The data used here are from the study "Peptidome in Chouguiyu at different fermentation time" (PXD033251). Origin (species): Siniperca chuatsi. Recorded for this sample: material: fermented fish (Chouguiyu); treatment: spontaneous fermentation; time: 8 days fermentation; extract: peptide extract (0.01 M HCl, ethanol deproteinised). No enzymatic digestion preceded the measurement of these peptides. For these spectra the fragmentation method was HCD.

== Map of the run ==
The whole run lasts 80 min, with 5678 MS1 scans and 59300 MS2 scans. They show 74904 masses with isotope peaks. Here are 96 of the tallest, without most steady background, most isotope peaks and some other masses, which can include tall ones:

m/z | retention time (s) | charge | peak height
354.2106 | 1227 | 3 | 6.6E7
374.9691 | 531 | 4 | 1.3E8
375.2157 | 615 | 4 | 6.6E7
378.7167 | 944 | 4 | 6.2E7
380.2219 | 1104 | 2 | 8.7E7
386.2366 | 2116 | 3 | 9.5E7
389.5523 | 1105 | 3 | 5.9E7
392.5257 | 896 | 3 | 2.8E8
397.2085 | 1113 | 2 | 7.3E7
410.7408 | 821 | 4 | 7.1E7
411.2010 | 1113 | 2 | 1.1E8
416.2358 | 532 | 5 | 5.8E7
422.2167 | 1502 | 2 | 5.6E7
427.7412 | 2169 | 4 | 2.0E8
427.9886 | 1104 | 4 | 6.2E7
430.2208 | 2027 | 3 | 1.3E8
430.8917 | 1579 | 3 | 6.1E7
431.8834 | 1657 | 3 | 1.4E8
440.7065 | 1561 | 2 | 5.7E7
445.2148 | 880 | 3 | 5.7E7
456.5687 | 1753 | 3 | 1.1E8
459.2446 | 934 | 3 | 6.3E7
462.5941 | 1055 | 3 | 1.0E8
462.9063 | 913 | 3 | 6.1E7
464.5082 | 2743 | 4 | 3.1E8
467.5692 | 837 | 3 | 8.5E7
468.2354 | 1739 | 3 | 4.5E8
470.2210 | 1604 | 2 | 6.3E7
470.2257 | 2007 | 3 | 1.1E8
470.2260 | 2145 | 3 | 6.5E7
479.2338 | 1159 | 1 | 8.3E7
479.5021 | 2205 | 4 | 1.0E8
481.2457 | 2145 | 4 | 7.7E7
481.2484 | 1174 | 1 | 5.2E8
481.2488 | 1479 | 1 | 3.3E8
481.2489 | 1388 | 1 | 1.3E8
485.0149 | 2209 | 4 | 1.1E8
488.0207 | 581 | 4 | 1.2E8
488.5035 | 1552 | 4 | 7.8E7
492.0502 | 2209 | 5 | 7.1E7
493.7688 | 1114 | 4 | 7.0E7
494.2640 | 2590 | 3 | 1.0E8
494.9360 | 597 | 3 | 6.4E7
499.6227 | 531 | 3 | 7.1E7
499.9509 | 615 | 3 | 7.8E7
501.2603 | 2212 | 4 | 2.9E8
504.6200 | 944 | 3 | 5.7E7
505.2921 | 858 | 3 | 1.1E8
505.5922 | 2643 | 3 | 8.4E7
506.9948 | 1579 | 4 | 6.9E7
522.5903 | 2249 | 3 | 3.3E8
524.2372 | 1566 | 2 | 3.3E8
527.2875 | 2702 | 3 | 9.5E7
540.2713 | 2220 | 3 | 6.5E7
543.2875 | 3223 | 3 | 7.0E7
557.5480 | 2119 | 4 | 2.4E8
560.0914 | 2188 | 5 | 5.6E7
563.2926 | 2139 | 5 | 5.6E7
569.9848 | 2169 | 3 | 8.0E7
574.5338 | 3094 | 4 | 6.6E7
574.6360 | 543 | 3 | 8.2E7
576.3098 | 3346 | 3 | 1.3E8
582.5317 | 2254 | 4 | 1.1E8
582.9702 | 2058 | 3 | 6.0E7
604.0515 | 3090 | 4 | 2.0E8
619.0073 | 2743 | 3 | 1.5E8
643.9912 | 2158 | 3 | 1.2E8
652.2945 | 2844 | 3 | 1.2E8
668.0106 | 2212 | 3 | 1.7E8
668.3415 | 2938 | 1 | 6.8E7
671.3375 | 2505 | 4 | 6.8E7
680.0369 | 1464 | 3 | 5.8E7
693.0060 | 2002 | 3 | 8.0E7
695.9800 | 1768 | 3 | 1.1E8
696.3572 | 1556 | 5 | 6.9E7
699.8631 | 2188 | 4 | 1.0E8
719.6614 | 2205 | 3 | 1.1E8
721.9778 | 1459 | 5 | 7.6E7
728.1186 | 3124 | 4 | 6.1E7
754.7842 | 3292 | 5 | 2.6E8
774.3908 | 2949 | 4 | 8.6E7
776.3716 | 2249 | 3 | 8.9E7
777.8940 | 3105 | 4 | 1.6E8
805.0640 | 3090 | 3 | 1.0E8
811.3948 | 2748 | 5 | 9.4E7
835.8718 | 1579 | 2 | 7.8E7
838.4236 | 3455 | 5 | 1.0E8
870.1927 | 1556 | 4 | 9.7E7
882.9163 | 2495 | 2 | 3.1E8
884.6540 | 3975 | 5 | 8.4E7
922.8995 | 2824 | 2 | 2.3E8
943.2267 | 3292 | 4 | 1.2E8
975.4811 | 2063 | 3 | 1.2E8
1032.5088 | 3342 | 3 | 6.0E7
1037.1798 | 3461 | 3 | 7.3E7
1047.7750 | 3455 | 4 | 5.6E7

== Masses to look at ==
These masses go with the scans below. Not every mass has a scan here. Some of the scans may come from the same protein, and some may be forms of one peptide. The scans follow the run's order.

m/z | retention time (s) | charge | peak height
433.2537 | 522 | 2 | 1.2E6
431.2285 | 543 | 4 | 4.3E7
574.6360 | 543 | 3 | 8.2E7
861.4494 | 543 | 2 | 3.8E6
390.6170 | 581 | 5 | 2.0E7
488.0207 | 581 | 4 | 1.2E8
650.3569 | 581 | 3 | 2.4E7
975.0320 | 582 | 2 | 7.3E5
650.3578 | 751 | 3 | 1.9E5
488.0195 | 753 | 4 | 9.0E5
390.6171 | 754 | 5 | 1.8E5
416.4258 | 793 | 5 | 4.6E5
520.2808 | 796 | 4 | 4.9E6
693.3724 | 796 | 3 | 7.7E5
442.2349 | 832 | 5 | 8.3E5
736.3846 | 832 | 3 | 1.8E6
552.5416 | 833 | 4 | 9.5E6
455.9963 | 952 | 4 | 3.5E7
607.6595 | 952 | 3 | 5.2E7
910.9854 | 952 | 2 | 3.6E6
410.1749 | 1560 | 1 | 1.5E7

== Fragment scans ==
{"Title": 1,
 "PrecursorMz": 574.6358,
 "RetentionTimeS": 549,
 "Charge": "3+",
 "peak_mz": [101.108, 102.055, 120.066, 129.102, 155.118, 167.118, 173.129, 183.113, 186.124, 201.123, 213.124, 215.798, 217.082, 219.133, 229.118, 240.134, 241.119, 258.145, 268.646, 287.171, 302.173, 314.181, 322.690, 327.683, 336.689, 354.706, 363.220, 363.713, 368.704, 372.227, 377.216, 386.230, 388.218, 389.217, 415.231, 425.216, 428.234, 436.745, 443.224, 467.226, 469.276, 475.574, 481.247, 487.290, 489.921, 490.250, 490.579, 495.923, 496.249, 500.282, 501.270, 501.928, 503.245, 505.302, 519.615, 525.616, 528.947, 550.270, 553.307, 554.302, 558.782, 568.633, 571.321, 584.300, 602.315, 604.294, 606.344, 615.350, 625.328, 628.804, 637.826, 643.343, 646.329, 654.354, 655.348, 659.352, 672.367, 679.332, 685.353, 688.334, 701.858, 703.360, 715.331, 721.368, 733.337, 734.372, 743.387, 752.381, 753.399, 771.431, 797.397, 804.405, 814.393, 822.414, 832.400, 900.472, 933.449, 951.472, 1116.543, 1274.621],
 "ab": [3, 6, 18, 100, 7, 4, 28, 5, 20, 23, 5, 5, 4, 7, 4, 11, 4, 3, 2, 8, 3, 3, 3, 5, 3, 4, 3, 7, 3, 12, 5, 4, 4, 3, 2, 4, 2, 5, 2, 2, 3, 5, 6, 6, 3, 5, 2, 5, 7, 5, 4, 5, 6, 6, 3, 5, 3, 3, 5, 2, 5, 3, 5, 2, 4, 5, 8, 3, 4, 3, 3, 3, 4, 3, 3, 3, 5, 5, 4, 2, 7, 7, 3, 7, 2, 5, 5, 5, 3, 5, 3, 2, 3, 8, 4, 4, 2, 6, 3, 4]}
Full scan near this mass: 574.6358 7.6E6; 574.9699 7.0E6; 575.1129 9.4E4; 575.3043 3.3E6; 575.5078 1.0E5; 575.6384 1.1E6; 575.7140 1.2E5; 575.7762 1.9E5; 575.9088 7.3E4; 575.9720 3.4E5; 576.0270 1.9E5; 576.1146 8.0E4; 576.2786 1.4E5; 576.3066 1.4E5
Top candidate: KEGGKATVETDTGKTVT (prob. 99%)
Protein: Fast skeletal muscle myosin heavy chain isoform 3 (G0YU50, Siniperca chuatsi)
Peaks accounted for:
101.108,a1+
102.055,y1-H2O+
120.066,y1+
201.123,y2-H2O+
219.133,y2+
240.134,b2-H2O+
241.119,b2-NH3+
258.145,b2+
287.171,a3+
302.173,y3-H2O+
314.181,internal GGKA
327.683,b7-H2O++
336.689,b7++
377.216,b8-H2O++
388.218,internal TGKT
467.226,y9-H2O++
487.290,y5-H2O+
500.282,b5+
501.270,b10++
505.302,y5+
550.270,b11-NH3++
553.307,b6-H2O+
554.302,b6-NH3+
558.782,b11++
568.633,p-H2O+++
571.321,b6+
606.344,y6+
628.804,b13-H2O++
637.826,b13++
654.354,b7-H2O+
655.348,b7-NH3+
672.367,b7+
701.858,b14++
703.360,y7-H2O+
721.368,y7+
743.387,b15-H2O++
752.381,b15++
771.431,b8+
797.397,y16++
804.405,y8-H2O+
822.414,y8+
900.472,b9+
933.449,y9-H2O+
951.472,y9+
1116.543,b11+
1274.621,b13+

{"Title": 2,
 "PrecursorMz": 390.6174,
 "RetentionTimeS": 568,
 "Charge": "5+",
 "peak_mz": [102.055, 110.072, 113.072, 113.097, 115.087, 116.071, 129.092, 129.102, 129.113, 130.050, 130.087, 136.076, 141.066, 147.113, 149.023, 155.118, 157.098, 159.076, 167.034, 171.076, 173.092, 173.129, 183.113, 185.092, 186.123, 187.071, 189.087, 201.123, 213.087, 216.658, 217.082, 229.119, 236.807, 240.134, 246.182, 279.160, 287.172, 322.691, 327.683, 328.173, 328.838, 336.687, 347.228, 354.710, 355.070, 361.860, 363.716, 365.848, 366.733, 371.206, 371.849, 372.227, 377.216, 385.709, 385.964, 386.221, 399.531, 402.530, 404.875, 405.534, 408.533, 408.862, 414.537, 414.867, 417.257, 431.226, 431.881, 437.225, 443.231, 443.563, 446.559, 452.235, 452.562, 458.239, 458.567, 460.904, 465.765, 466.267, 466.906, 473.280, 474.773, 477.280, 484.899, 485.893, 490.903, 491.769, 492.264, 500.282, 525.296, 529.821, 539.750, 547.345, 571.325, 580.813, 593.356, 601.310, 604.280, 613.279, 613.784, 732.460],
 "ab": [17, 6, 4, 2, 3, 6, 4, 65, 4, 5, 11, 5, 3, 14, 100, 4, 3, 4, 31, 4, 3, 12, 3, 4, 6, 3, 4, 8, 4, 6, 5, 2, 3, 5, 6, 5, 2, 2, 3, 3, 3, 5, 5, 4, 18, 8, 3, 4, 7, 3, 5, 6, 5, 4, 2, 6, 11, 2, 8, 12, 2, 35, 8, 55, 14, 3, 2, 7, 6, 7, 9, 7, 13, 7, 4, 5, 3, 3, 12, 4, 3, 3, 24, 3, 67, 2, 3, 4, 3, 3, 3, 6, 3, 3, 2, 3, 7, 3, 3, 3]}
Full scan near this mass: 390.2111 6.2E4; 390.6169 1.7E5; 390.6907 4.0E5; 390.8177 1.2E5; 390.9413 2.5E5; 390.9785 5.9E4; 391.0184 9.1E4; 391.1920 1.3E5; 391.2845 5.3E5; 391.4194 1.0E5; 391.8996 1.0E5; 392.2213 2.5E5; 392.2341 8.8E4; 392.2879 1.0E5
Relative to scan 1, this peptide measures about 227.17 Da heavier. Shared peaks include that scan's b5+, b6+ and b7++. Moved by the same mass: scan 1's y1+ to 347.228 (y3+ here), y5+ to 732.460 (y7+ here).
Top candidate: KEGGKATVETDTGKTVTVK (prob. 90%)
Protein: Fast skeletal muscle myosin heavy chain isoform 3 (G0YU50, Siniperca chuatsi)
Peaks accounted for:
102.055,imm. E
129.102,y1-H2O+
130.087,y1-NH3+
147.113,y1+
240.134,b2-H2O+
246.182,y2+
287.172,a3+
327.683,b7-H2O++
328.173,b7-NH3++
336.687,b7++
347.228,y3+
366.733,y7++
377.216,b8-H2O++
386.221,b8++
417.257,y8++
465.765,y9-H2O++
466.267,y9-H2O++ 13C
474.773,y9++
492.264,b10-H2O++
500.282,b5+
525.296,y10++
547.345,y5+
571.325,b6+
580.813,y11-H2O++
732.460,y7+

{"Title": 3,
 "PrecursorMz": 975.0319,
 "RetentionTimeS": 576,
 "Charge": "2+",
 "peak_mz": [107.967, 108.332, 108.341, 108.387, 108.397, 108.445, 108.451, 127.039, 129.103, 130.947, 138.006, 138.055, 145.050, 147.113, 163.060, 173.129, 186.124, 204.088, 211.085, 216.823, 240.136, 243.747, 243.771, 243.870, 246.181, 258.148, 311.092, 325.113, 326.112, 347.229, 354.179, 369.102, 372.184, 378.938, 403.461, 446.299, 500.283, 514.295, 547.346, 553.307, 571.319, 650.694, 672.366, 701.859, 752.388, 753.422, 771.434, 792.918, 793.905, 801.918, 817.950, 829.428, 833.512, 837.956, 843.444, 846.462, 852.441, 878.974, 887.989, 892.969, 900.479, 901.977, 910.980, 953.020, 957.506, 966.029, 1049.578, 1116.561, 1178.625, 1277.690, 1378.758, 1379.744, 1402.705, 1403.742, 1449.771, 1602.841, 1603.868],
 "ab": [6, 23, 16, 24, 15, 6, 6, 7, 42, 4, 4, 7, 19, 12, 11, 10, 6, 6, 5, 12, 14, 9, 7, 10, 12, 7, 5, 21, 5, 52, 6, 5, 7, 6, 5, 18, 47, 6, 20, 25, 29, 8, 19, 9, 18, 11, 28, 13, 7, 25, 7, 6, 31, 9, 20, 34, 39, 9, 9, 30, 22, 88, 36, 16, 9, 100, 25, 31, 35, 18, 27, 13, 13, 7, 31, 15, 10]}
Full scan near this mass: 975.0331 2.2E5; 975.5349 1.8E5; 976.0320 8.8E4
The same neutral mass as scan 2, at another charge and at about the same time. The peaks in common include that scan's b5+, b6+, y1+, y2+, y3+ and y5+.
Top candidate: KEGGKATVETDTGKTVTVK (prob. 99%)
Protein: Fast skeletal muscle myosin heavy chain isoform 3 (G0YU50, Siniperca chuatsi)
Peaks accounted for:
129.103,y1-H2O+
147.113,y1+
186.124,internal GK
240.136,b2-H2O+
246.181,y2+
258.148,b2+
347.229,y3+
354.179,b4-H2O+
372.184,b4+
446.299,y4+
500.283,b5+
547.346,y5+
553.307,b6-H2O+
571.319,b6+
672.366,b7+
701.859,b14++
752.388,b15++
753.422,b8-H2O+
771.434,b8+
792.918,b16-H2O++
801.918,b16++
817.950,y16++
833.512,y8+
837.956,y17-NH3++
843.444,b17-H2O++
846.462,y17++
852.441,b17++
892.969,b18-H2O++
900.479,b9+
901.977,b18++
910.980,y18++
966.029,p-H2O++
1049.578,y10+
1116.561,b11+
1178.625,y11+
1277.690,y12+
1378.758,y13+
1402.705,b14+
1449.771,y14+
1602.841,b16+

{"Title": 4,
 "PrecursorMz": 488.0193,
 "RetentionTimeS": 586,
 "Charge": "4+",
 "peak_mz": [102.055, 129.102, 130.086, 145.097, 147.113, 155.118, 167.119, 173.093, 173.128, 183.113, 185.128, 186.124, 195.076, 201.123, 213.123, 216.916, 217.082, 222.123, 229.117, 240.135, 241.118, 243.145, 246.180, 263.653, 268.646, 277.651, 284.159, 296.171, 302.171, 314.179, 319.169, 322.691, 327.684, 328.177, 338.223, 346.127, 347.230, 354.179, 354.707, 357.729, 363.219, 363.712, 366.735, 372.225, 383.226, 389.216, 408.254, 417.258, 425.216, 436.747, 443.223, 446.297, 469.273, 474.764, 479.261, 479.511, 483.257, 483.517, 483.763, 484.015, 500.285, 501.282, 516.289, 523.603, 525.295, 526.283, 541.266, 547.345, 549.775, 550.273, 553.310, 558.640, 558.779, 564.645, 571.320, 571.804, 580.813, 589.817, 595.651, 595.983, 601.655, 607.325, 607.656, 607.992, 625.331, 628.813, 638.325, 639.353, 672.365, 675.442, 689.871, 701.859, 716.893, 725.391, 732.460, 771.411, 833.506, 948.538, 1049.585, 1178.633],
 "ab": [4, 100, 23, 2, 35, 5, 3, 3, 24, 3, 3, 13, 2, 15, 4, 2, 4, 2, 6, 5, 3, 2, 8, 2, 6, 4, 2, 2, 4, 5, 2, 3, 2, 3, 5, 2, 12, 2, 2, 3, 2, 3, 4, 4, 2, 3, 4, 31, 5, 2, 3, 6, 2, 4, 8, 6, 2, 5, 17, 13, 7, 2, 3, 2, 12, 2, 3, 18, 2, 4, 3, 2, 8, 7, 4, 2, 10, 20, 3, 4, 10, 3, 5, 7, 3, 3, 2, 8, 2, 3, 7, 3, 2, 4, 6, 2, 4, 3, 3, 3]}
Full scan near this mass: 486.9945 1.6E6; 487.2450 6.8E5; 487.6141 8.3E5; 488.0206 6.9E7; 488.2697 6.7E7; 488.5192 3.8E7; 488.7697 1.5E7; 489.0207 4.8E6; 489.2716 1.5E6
The same neutral mass as scan 3, in a different charge state and at about the same time. Recurring here: that scan's y1+, y2+, y3+, y4+, y5+, y8+, y10+ and y11+.
Top candidate: KEGGKATVETDTGKTVTVK (prob. 99%)
Protein: Fast skeletal muscle myosin heavy chain isoform 3 (G0YU50, Siniperca chuatsi)
Peaks accounted for:
102.055,imm. E
129.102,y1-H2O+
130.086,y1-NH3+
145.097,internal AT-CO
147.113,y1+
173.093,internal AT
173.128,internal TV-CO
183.113,internal TV-H2O
186.124,internal GK
201.123,internal TV
217.082,internal TD
229.117,internal VE
240.135,b2-H2O+
241.118,b2-NH3+
243.145,internal GGK
246.180,y2+
277.651,b6-NH3++
284.159,internal TVT-H2O
302.171,internal TVT
314.179,internal GGKA
327.684,b7-H2O++
328.177,b7-NH3++
338.223,y6++
346.127,internal ETD
347.230,y3+
354.179,b4-H2O+
357.729,y7-H2O++
366.735,y7++
408.254,y8-H2O++
417.258,y8++
446.297,y4+
474.764,y9++
483.257,b5-NH3+
483.517,p-H2O++++
483.763,p-NH3++++
484.015,p-NH3++++ 13C
500.285,b5+
516.289,y10-H2O++
525.295,y10++
547.345,y5+
549.775,b11-H2O++
550.273,b11-NH3++
553.310,b6-H2O+
558.779,b11++
564.645,y17+++
571.320,b6+
580.813,y11-H2O++
589.817,y11++
601.655,b18+++
607.656,y18+++
607.992,y18+++ 13C
628.813,b13-H2O++
639.353,y12++
672.365,b7+
675.442,y6+
689.871,y13++
701.859,b14++
716.893,y14-NH3++
725.391,y14++
732.460,y7+
833.506,y8+
948.538,y9+
1049.585,y10+
1178.633,y11+

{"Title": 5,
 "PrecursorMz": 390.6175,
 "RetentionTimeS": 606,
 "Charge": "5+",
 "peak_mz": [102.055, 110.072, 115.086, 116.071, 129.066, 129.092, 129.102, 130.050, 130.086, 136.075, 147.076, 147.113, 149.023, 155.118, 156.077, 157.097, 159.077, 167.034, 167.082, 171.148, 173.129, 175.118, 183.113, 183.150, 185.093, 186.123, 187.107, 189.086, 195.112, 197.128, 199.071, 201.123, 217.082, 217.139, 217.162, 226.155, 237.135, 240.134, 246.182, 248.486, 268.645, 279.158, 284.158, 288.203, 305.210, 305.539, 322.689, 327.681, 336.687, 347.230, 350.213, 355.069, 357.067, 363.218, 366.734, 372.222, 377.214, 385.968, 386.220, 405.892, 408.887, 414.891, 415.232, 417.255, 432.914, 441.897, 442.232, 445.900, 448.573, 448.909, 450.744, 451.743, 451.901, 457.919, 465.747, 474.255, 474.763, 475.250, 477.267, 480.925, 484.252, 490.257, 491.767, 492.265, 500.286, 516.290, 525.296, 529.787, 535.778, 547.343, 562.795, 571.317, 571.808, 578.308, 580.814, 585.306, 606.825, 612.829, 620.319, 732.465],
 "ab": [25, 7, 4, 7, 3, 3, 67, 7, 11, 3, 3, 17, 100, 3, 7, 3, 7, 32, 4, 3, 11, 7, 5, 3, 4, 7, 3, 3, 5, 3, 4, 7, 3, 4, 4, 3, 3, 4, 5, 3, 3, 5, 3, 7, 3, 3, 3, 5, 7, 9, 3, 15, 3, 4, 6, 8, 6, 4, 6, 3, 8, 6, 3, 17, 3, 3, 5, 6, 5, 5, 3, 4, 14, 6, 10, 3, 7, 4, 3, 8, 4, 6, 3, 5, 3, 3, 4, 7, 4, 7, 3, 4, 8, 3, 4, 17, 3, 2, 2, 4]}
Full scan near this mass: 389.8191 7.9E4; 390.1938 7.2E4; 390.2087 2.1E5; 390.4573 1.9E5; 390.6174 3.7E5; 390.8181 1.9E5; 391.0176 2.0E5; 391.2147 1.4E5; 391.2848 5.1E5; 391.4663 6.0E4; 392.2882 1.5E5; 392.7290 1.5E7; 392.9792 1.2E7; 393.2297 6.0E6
The same precursor as scan 2. The peaks in common include scan 2's y2+, y3+, y5+, y7+, y7++, y8++, y9++ and y10++.
Top candidate: KEGGKATVETDTGKTVTVK (prob. 99%)
Protein: Fast skeletal muscle myosin heavy chain isoform 3 (G0YU50, Siniperca chuatsi)
Peaks accounted for:
102.055,imm. E
129.102,y1-H2O+
130.086,y1-NH3+
147.113,y1+
240.134,b2-H2O+
246.182,y2+
327.681,b7-H2O++
336.687,b7++
347.230,y3+
366.734,y7++
377.214,b8-H2O++
386.220,b8++
417.255,y8++
442.232,b9-NH3++
450.744,b9++
474.763,y9++
492.265,b10-H2O++
500.286,b5+
516.290,y10-H2O++
525.296,y10++
547.343,y5+
571.317,b6+
580.814,y11-H2O++
732.465,y7+

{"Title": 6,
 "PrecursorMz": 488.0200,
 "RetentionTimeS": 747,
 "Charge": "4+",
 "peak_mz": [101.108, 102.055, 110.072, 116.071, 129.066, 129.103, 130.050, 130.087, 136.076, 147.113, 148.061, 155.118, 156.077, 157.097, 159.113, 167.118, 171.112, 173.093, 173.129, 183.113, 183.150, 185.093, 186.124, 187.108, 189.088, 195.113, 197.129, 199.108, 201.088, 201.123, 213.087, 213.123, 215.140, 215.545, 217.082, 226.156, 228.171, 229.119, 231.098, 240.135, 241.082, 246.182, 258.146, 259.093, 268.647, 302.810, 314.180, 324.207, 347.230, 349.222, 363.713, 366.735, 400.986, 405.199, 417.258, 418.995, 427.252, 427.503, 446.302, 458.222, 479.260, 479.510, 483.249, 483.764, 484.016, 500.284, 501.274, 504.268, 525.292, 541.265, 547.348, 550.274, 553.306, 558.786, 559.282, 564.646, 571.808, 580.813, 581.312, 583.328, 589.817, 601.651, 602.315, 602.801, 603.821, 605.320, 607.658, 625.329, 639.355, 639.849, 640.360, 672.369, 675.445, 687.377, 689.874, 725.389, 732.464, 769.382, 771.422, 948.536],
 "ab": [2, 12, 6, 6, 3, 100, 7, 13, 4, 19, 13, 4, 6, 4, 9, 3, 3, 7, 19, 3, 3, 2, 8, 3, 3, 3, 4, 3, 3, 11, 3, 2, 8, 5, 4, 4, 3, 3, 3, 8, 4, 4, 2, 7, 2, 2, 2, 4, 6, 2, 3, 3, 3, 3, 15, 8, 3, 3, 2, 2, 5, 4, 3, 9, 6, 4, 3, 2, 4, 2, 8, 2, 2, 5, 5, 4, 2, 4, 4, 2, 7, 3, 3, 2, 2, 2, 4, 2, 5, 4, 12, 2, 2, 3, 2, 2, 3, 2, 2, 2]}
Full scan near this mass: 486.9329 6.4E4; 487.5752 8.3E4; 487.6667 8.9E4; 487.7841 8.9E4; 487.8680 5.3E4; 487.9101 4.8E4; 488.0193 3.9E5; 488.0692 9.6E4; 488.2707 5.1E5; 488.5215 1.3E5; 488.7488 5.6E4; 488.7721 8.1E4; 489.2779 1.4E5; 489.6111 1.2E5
Same neutral mass as scan 5, in a different charge state, but 2 min later. Shared peaks include that scan's y1+, y2+, y3+, y5+, y7+, y7++, y8++ and y10++.
Top candidate: KEGGKATVETDTGKTVTVK (prob. 99%)
Protein: Fast skeletal muscle myosin heavy chain isoform 3 (G0YU50, Siniperca chuatsi)
Peaks accounted for:
101.108,a1+
102.055,imm. E
129.103,y1-H2O+
130.087,y1-NH3+
147.113,y1+
215.140,y4-NH3++
228.171,y2-H2O+
240.135,b2-H2O+
246.182,y2+
258.146,b2+
314.180,internal GGKA
347.230,y3+
366.735,y7++
417.258,y8++
446.302,y4+
483.249,b5-NH3+
483.764,p-NH3++++
484.016,p-NH3++++ 13C
500.284,b5+
501.274,b10++
525.292,y10++
547.348,y5+
550.274,b11-NH3++
553.306,b6-H2O+
558.786,b11++
564.646,y17+++
580.813,y11-H2O++
581.312,y11-NH3++
589.817,y11++
601.651,b18+++
607.658,y18+++
639.355,y12++
672.369,b7+
675.445,y6+
689.874,y13++
725.389,y14++
732.464,y7+
948.536,y9+

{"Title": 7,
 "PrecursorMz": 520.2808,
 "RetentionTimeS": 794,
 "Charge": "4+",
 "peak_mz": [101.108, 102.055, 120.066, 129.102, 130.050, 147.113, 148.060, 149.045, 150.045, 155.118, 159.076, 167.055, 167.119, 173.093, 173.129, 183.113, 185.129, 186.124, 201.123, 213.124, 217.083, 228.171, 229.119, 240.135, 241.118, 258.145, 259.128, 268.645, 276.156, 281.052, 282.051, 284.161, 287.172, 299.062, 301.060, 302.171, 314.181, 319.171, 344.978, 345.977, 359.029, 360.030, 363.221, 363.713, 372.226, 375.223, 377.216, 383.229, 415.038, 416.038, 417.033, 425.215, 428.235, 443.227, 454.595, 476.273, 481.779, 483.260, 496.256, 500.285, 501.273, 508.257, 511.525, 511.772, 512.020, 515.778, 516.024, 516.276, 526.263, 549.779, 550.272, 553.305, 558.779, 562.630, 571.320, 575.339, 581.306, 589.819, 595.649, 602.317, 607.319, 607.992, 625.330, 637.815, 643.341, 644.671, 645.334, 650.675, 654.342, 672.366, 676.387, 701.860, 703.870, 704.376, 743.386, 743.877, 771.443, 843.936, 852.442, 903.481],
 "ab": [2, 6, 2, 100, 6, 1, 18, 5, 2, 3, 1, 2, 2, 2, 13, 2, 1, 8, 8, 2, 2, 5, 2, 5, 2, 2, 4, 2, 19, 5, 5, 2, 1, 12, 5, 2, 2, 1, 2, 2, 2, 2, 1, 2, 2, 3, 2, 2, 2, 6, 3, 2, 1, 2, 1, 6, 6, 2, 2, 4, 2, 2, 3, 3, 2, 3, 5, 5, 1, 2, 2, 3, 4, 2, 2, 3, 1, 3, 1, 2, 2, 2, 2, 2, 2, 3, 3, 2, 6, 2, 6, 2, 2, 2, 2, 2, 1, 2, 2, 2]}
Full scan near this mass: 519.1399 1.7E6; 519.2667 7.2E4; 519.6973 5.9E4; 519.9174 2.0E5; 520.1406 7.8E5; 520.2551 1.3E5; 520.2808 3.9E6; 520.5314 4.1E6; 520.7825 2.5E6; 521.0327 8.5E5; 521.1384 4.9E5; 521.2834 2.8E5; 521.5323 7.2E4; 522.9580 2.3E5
Relative to scan 5, this peptide measures about 129.04 Da heavier. The peaks in common include that scan's b5+ and b6+. Moved by the same mass, divided by the ion's charge: scan 5's y1+ to 276.156 (y2+ here), y2+ to 375.223 (y3+ here), y3+ to 476.273 (y4+ here), y5+ to 676.387 (y6+ here), y8++ to 481.779 (y9++ here).
Top candidate: KEGGKATVETDTGKTVTVKE (prob. 99%)
Protein: Fast skeletal muscle myosin heavy chain isoform 3 (G0YU50, Siniperca chuatsi)
Peaks accounted for:
101.108,a1+
102.055,imm. E
130.050,y1-H2O+
148.060,y1+
240.135,b2-H2O+
241.118,b2-NH3+
258.145,b2+
259.128,y2-NH3+
276.156,y2+
284.161,internal TVT-H2O
287.172,a3+
302.171,internal TVT
314.181,internal GGKA
375.223,y3+
377.216,b8-H2O++
476.273,y4+
481.779,y9++
483.260,b5-NH3+
500.285,b5+
501.273,b10++
515.778,p-H2O++++
516.024,p-NH3++++
516.276,p-NH3++++ 13C
549.779,b11-H2O++
550.272,b11-NH3++
553.305,b6-H2O+
558.779,b11++
571.320,b6+
575.339,y5+
581.306,y11-NH3++
589.819,y11++
637.815,b13++
645.334,y12-H2O++
650.675,y19+++
654.342,y12++
672.366,b7+
676.387,y6+
701.860,b14++
703.870,y13++
704.376,y13++ 13C
743.386,b15-H2O++
743.877,b15-NH3++
771.443,b8+
843.936,b17-NH3++
852.442,b17++

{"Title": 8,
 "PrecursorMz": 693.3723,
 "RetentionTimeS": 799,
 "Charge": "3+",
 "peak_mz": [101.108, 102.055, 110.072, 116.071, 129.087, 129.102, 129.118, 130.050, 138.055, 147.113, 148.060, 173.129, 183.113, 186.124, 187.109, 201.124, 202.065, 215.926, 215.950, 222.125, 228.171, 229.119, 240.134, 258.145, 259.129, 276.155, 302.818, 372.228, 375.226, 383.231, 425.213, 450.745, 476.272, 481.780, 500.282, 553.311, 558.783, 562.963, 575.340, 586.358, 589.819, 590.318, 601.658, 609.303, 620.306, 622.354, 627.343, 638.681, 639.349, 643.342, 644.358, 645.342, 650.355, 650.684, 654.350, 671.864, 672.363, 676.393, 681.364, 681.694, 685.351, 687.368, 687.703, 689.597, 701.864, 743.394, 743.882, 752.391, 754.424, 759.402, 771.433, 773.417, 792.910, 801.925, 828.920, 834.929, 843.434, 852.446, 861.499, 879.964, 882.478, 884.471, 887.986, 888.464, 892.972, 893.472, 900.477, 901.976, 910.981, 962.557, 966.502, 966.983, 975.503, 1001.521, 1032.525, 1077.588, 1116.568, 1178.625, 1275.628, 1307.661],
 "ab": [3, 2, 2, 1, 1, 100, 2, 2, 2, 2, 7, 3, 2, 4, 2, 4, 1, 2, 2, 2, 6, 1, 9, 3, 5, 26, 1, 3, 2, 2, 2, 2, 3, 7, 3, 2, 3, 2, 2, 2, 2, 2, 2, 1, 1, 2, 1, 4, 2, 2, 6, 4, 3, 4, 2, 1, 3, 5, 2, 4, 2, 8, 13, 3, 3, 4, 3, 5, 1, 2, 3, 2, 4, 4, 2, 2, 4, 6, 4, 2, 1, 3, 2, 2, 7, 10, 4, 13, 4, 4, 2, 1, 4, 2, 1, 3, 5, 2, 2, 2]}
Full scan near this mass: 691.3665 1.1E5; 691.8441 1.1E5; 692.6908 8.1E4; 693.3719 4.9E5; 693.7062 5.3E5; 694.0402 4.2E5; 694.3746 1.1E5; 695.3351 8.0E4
Same neutral mass as scan 7, at another charge and at about the same time. Recurring here: scan 7's y2+, y3+, y4+, y5+, y6+, y9++, y11++ and y12++.
Top candidate: KEGGKATVETDTGKTVTVKE (prob. 99%)
Protein: Fast skeletal muscle myosin heavy chain isoform 3 (G0YU50, Siniperca chuatsi)
Peaks accounted for:
101.108,a1+
102.055,imm. E
130.050,y1-H2O+
148.060,y1+
173.129,internal TV-CO
183.113,internal TV-H2O
186.124,internal GK
201.124,internal TV
228.171,internal VK
229.119,internal VE
240.134,b2-H2O+
258.145,b2+
259.129,y2-NH3+
276.155,y2+
375.226,y3+
450.745,b9++
476.272,y4+
481.780,y9++
500.282,b5+
553.311,b6-H2O+
558.783,b11++
575.340,y5+
589.819,y11++
590.318,y11++ 13C
609.303,b12++
645.342,y12-H2O++
654.350,y12++
672.363,b7+
676.393,y6+
687.368,p-H2O+++
687.703,p-NH3+++
701.864,b14++
743.394,b15-H2O++
743.882,b15-NH3++
752.391,b15++
754.424,b8-NH3+
771.433,b8+
792.910,b16-H2O++
801.925,b16++
843.434,b17-H2O++
852.446,b17++
861.499,y8+
882.478,y17++
892.972,b18-H2O++
893.472,b18-NH3++
900.477,b9+
901.976,b18++
910.981,y18++
962.557,y9+
966.502,y19-H2O++
966.983,y19-NH3++
975.503,y19++
1001.521,b10+
1077.588,y10+
1116.568,b11+
1178.625,y11+
1307.661,y12+

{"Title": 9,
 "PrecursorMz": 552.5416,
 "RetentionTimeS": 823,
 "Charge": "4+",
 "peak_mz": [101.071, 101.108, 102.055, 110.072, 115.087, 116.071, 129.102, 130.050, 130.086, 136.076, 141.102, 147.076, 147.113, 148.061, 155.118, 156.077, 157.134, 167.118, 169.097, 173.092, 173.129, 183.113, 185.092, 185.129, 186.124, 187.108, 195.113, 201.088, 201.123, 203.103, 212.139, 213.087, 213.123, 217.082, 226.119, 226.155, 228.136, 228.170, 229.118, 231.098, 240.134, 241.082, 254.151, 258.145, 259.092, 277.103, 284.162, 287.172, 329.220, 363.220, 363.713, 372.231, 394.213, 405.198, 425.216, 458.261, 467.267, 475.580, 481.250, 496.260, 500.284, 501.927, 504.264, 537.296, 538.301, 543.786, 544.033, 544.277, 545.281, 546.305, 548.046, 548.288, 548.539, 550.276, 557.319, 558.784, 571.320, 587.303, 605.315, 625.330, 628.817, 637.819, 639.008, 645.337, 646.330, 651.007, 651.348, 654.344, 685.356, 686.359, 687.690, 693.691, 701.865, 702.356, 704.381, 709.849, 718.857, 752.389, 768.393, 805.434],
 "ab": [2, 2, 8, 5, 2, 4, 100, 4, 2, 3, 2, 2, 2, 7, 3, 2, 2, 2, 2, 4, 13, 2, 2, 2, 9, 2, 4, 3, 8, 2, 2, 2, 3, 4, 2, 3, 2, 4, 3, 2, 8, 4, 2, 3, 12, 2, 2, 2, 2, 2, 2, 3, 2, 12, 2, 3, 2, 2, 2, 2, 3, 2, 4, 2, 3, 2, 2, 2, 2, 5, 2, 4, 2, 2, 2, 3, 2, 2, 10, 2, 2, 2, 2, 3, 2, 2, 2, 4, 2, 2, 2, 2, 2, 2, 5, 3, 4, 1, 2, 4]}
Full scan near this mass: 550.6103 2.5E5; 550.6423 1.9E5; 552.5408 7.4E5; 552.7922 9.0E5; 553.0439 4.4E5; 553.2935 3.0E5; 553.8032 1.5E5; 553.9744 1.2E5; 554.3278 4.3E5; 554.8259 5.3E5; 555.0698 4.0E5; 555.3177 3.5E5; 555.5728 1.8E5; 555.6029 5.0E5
Against scan 8, this peptide measures about 129.04 Da heavier. Shared peaks include that scan's b2+, b5+, b11++, b14++, b15++ and y1+. Moved by the same mass: scan 8's y2+ to 405.198 (y3+ here), y3+ to 504.264 (y4+ here), y4+ to 605.315 (y5+ here), y5+ to 704.381 (y6+ here), y6+ to 805.434 (y7+ here).
Top candidate: KEGGKATVETDTGKTVTVKEE (prob. 99%)
Protein: Fast skeletal muscle myosin heavy chain isoform 3 (G0YU50, Siniperca chuatsi)
Peaks accounted for:
101.108,a1+
102.055,imm. E
130.050,y1-H2O+
148.061,y1+
203.103,y3++
240.134,b2-H2O+
258.145,b2+
259.092,y2-H2O+
277.103,y2+
287.172,a3+
329.220,internal KTV
394.213,y7-H2O++
405.198,y3+
458.261,y8-H2O++
467.267,y8++
500.284,b5+
501.927,b15+++
504.264,y4+
537.296,y10-H2O++
546.305,y10++
548.046,p-H2O++++
548.288,p-NH3++++
548.539,p-NH3++++ 13C
550.276,b11-NH3++
558.784,b11++
571.320,b6+
587.303,y5-H2O+
605.315,y5+
628.817,b13-H2O++
637.819,b13++
645.337,y12-H2O++
654.344,y12++
693.691,y20+++
701.865,b14++
704.381,y6+
709.849,y13-H2O++
718.857,y13++
752.389,b15++
768.393,y14++
805.434,y7+

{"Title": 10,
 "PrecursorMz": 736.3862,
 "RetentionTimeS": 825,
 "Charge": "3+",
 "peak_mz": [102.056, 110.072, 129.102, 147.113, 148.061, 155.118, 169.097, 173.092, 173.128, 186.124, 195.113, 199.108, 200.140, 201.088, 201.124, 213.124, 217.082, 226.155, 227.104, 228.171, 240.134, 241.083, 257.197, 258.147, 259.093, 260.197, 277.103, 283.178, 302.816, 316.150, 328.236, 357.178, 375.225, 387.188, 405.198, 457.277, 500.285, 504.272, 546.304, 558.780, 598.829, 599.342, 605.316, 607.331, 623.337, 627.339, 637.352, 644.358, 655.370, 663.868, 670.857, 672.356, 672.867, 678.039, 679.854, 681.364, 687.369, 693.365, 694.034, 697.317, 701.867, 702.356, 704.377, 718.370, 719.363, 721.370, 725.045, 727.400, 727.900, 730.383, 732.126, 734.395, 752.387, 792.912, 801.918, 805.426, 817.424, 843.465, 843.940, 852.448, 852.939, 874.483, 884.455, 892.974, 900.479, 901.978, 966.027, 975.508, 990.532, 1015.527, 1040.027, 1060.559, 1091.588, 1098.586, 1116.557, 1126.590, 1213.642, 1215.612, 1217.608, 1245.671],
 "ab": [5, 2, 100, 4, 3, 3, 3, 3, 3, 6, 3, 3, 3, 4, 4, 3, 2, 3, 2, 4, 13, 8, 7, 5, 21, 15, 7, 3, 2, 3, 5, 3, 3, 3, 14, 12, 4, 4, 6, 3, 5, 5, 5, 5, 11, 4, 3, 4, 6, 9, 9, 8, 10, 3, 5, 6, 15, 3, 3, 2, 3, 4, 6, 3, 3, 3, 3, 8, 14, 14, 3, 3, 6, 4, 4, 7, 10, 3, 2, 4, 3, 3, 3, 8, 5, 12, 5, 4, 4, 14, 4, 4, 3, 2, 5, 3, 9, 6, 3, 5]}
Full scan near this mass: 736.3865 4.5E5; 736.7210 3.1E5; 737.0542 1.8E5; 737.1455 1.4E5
Same neutral mass as scan 9, in a different charge state and at about the same time. Recurring here: scan 9's y1+, y2+, y3+, y4+, y5+, y6+, y7+ and y10++.
Top candidate: KEGGKATVETDTGKTVTVKEE (prob. 99%)
Protein: Fast skeletal muscle myosin heavy chain isoform 3 (G0YU50, Siniperca chuatsi)
Peaks accounted for:
102.056,imm. E
148.061,y1+
240.134,b2-H2O+
258.147,b2+
259.093,y2-H2O+
277.103,y2+
387.188,y3-H2O+
405.198,y3+
500.285,b5+
504.272,y4+
546.304,y10++
558.780,b11++
605.316,y5+
672.356,b7+
687.369,y6-NH3+
701.867,b14++
704.377,y6+
730.383,p-H2O+++
752.387,b15++
792.912,b16-H2O++
801.918,b16++
805.426,y7+
843.940,b17-NH3++
852.448,b17++
892.974,b18-H2O++
900.479,b9+
901.978,b18++
966.027,b19++
975.508,y19++
990.532,y9+
1040.027,y20++
1091.588,y10+
1116.557,b11+
1217.608,b12+

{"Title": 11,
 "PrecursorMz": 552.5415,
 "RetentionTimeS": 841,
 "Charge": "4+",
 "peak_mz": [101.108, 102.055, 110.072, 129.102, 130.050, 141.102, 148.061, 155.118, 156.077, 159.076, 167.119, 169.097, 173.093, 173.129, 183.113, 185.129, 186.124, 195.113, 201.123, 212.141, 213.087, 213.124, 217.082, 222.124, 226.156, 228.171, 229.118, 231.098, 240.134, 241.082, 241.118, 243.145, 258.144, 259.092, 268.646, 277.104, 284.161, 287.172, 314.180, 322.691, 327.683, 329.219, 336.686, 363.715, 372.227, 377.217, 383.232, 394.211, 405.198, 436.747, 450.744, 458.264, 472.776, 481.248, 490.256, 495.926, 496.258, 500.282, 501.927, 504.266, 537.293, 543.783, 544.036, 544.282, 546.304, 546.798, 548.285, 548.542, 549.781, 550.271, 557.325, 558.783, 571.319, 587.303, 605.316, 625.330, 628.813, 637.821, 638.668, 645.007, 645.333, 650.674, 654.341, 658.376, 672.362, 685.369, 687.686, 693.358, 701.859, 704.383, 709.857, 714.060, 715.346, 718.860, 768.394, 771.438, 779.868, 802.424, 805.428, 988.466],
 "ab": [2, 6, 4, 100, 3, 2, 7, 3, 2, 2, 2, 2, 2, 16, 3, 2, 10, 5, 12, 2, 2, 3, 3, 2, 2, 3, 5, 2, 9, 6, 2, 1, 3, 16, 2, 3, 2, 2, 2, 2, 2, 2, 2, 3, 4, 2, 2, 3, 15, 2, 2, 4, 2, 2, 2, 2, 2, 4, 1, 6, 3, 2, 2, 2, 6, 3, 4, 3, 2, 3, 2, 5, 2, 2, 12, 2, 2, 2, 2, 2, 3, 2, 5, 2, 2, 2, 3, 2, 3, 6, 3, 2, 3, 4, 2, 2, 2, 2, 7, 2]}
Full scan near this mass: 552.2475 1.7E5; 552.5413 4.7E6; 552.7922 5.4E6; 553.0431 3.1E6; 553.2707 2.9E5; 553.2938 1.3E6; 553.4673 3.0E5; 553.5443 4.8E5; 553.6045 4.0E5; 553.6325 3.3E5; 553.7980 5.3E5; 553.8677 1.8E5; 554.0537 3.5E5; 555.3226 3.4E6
The same neutral mass as scan 10, at another charge and at about the same time. Shared peaks include scan 10's y1+, y2+, y3+, y4+, y5+, y6+, y7+ and y10++.
Top candidate: KEGGKATVETDTGKTVTVKEE (prob. 99%)
Protein: Fast skeletal muscle myosin heavy chain isoform 3 (G0YU50, Siniperca chuatsi)
Peaks accounted for:
101.108,a1+
102.055,imm. E
130.050,y1-H2O+
148.061,y1+
240.134,b2-H2O+
241.118,b2-NH3+
243.145,internal GGK
258.144,b2+
259.092,y2-H2O+
277.104,y2+
287.172,a3+
314.180,internal GGKA
327.683,b7-H2O++
329.219,internal KTV
336.686,b7++
377.217,b8-H2O++
394.211,y7-H2O++
405.198,y3+
450.744,b9++
458.264,y8-H2O++
500.282,b5+
501.927,b15+++
504.266,y4+
537.293,y10-H2O++
546.304,y10++
548.285,p-NH3++++
549.781,b11-H2O++
550.271,b11-NH3++
558.783,b11++
571.319,b6+
587.303,y5-H2O+
605.316,y5+
628.813,b13-H2O++
637.821,b13++
645.333,y12-H2O++
650.674,y19+++
654.341,y12++
672.362,b7+
693.358,b14-NH3++
701.859,b14++
704.383,y6+
709.857,y13-H2O++
718.860,y13++
768.394,y14++
771.438,b8+
805.428,y7+

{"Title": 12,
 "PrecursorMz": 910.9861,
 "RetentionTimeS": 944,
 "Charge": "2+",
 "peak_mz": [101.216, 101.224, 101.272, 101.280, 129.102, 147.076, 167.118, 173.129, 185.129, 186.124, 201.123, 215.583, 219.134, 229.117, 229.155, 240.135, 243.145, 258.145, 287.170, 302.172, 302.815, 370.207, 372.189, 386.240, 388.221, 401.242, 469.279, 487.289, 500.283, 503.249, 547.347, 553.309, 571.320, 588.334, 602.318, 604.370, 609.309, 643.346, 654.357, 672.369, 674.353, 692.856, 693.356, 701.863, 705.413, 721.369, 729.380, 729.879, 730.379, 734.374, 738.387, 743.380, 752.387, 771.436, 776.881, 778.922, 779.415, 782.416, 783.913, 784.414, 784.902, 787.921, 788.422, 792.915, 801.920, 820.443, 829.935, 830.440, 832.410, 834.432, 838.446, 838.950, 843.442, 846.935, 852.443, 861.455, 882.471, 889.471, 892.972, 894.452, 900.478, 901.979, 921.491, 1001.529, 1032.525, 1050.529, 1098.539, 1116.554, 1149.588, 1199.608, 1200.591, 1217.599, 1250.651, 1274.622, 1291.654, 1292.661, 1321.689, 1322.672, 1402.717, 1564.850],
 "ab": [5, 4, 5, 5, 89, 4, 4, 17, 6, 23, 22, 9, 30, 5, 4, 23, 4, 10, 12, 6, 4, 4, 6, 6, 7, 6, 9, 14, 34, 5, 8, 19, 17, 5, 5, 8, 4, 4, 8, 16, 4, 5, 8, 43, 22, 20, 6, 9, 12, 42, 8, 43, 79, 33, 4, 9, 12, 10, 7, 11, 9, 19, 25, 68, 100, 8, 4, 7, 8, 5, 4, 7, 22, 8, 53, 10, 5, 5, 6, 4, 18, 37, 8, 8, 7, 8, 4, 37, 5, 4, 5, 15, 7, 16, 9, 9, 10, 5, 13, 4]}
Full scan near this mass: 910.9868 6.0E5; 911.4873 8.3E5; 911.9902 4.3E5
Compared with scan 1, this peptide measures about 99.07 Da heavier. The peaks in common include that scan's b6+, b7+, b8+, b9+, b11+, b13+, b14++ and b15++. Moved by the same mass: that scan's y1+ to 219.134 (y2+ here), y5+ to 604.370 (y6+ here), y6+ to 705.413 (y7+ here), y7+ to 820.443 (y8+ here), y8+ to 921.491 (y9+ here).
Top candidate: KEGGKATVETDTGKTVTV (prob. 99%)
Protein: Fast skeletal muscle myosin heavy chain isoform 3 (G0YU50, Siniperca chuatsi)
Peaks accounted for:
186.124,internal GK
201.123,y2-H2O+
219.134,y2+
229.117,internal VE
240.135,b2-H2O+
243.145,internal GGK
258.145,b2+
287.170,a3+
302.172,internal TVT
372.189,b4+
386.240,internal GKTV
388.221,internal TGKT
401.242,y4-H2O+
500.283,b5+
547.347,y5+
553.309,b6-H2O+
571.320,b6+
604.370,y6+
609.309,b12++
654.357,b7-H2O+
672.369,b7+
692.856,b14-H2O++
693.356,b14-NH3++
701.863,b14++
705.413,y7+
743.380,b15-H2O++
752.387,b15++
771.436,b8+
782.416,y16++
792.915,b16-H2O++
801.920,b16++
820.443,y8+
843.442,b17-H2O++
846.935,y17++
852.443,b17++
882.471,b9-H2O+
900.478,b9+
901.979,p-H2O++
921.491,y9+
1001.529,b10+
1032.525,y10-H2O+
1050.529,y10+
1098.539,b11-H2O+
1116.554,b11+
1217.599,b12+
1250.651,y12+
1274.622,b13+
1321.689,y13+
1402.717,b14+

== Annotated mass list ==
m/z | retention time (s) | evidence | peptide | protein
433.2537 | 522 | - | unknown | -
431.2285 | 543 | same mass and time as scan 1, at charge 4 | KEGGKATVETDTGKTVT | Fast skeletal muscle myosin heavy chain isoform 3 (G0YU50)
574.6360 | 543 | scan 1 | KEGGKATVETDTGKTVT | Fast skeletal muscle myosin heavy chain isoform 3 (G0YU50)
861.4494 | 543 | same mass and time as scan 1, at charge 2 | KEGGKATVETDTGKTVT | Fast skeletal muscle myosin heavy chain isoform 3 (G0YU50)
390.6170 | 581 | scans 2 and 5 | KEGGKATVETDTGKTVTVK | Fast skeletal muscle myosin heavy chain isoform 3 (G0YU50)
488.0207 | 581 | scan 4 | KEGGKATVETDTGKTVTVK | Fast skeletal muscle myosin heavy chain isoform 3 (G0YU50)
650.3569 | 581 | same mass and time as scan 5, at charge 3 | KEGGKATVETDTGKTVTVK | Fast skeletal muscle myosin heavy chain isoform 3 (G0YU50)
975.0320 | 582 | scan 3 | KEGGKATVETDTGKTVTVK | Fast skeletal muscle myosin heavy chain isoform 3 (G0YU50)
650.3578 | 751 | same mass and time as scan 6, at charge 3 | KEGGKATVETDTGKTVTVK | Fast skeletal muscle myosin heavy chain isoform 3 (G0YU50)
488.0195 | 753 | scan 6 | KEGGKATVETDTGKTVTVK | Fast skeletal muscle myosin heavy chain isoform 3 (G0YU50)
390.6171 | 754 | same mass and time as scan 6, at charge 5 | KEGGKATVETDTGKTVTVK | Fast skeletal muscle myosin heavy chain isoform 3 (G0YU50)
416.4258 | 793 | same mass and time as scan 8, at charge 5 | KEGGKATVETDTGKTVTVKE | Fast skeletal muscle myosin heavy chain isoform 3 (G0YU50)
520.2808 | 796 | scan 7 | KEGGKATVETDTGKTVTVKE | Fast skeletal muscle myosin heavy chain isoform 3 (G0YU50)
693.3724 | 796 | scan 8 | KEGGKATVETDTGKTVTVKE | Fast skeletal muscle myosin heavy chain isoform 3 (G0YU50)
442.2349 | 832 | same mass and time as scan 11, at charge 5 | KEGGKATVETDTGKTVTVKEE | Fast skeletal muscle myosin heavy chain isoform 3 (G0YU50)
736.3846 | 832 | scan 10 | KEGGKATVETDTGKTVTVKEE | Fast skeletal muscle myosin heavy chain isoform 3 (G0YU50)
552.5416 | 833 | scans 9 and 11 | KEGGKATVETDTGKTVTVKEE | Fast skeletal muscle myosin heavy chain isoform 3 (G0YU50)
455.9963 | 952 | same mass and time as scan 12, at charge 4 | KEGGKATVETDTGKTVTV | Fast skeletal muscle myosin heavy chain isoform 3 (G0YU50)
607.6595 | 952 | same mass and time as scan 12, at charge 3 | KEGGKATVETDTGKTVTV | Fast skeletal muscle myosin heavy chain isoform 3 (G0YU50)
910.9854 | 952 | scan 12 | KEGGKATVETDTGKTVTV | Fast skeletal muscle myosin heavy chain isoform 3 (G0YU50)
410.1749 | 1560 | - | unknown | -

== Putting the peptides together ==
- Scans 1, 2, 3, 4, 5, 6, 7, 8, 9, 10, 11 and 12: 5 peptides of Fast skeletal muscle myosin heavy chain isoform 3 (G0YU50, Siniperca chuatsi). These scans cover residues 55-75 of its 1937 residues.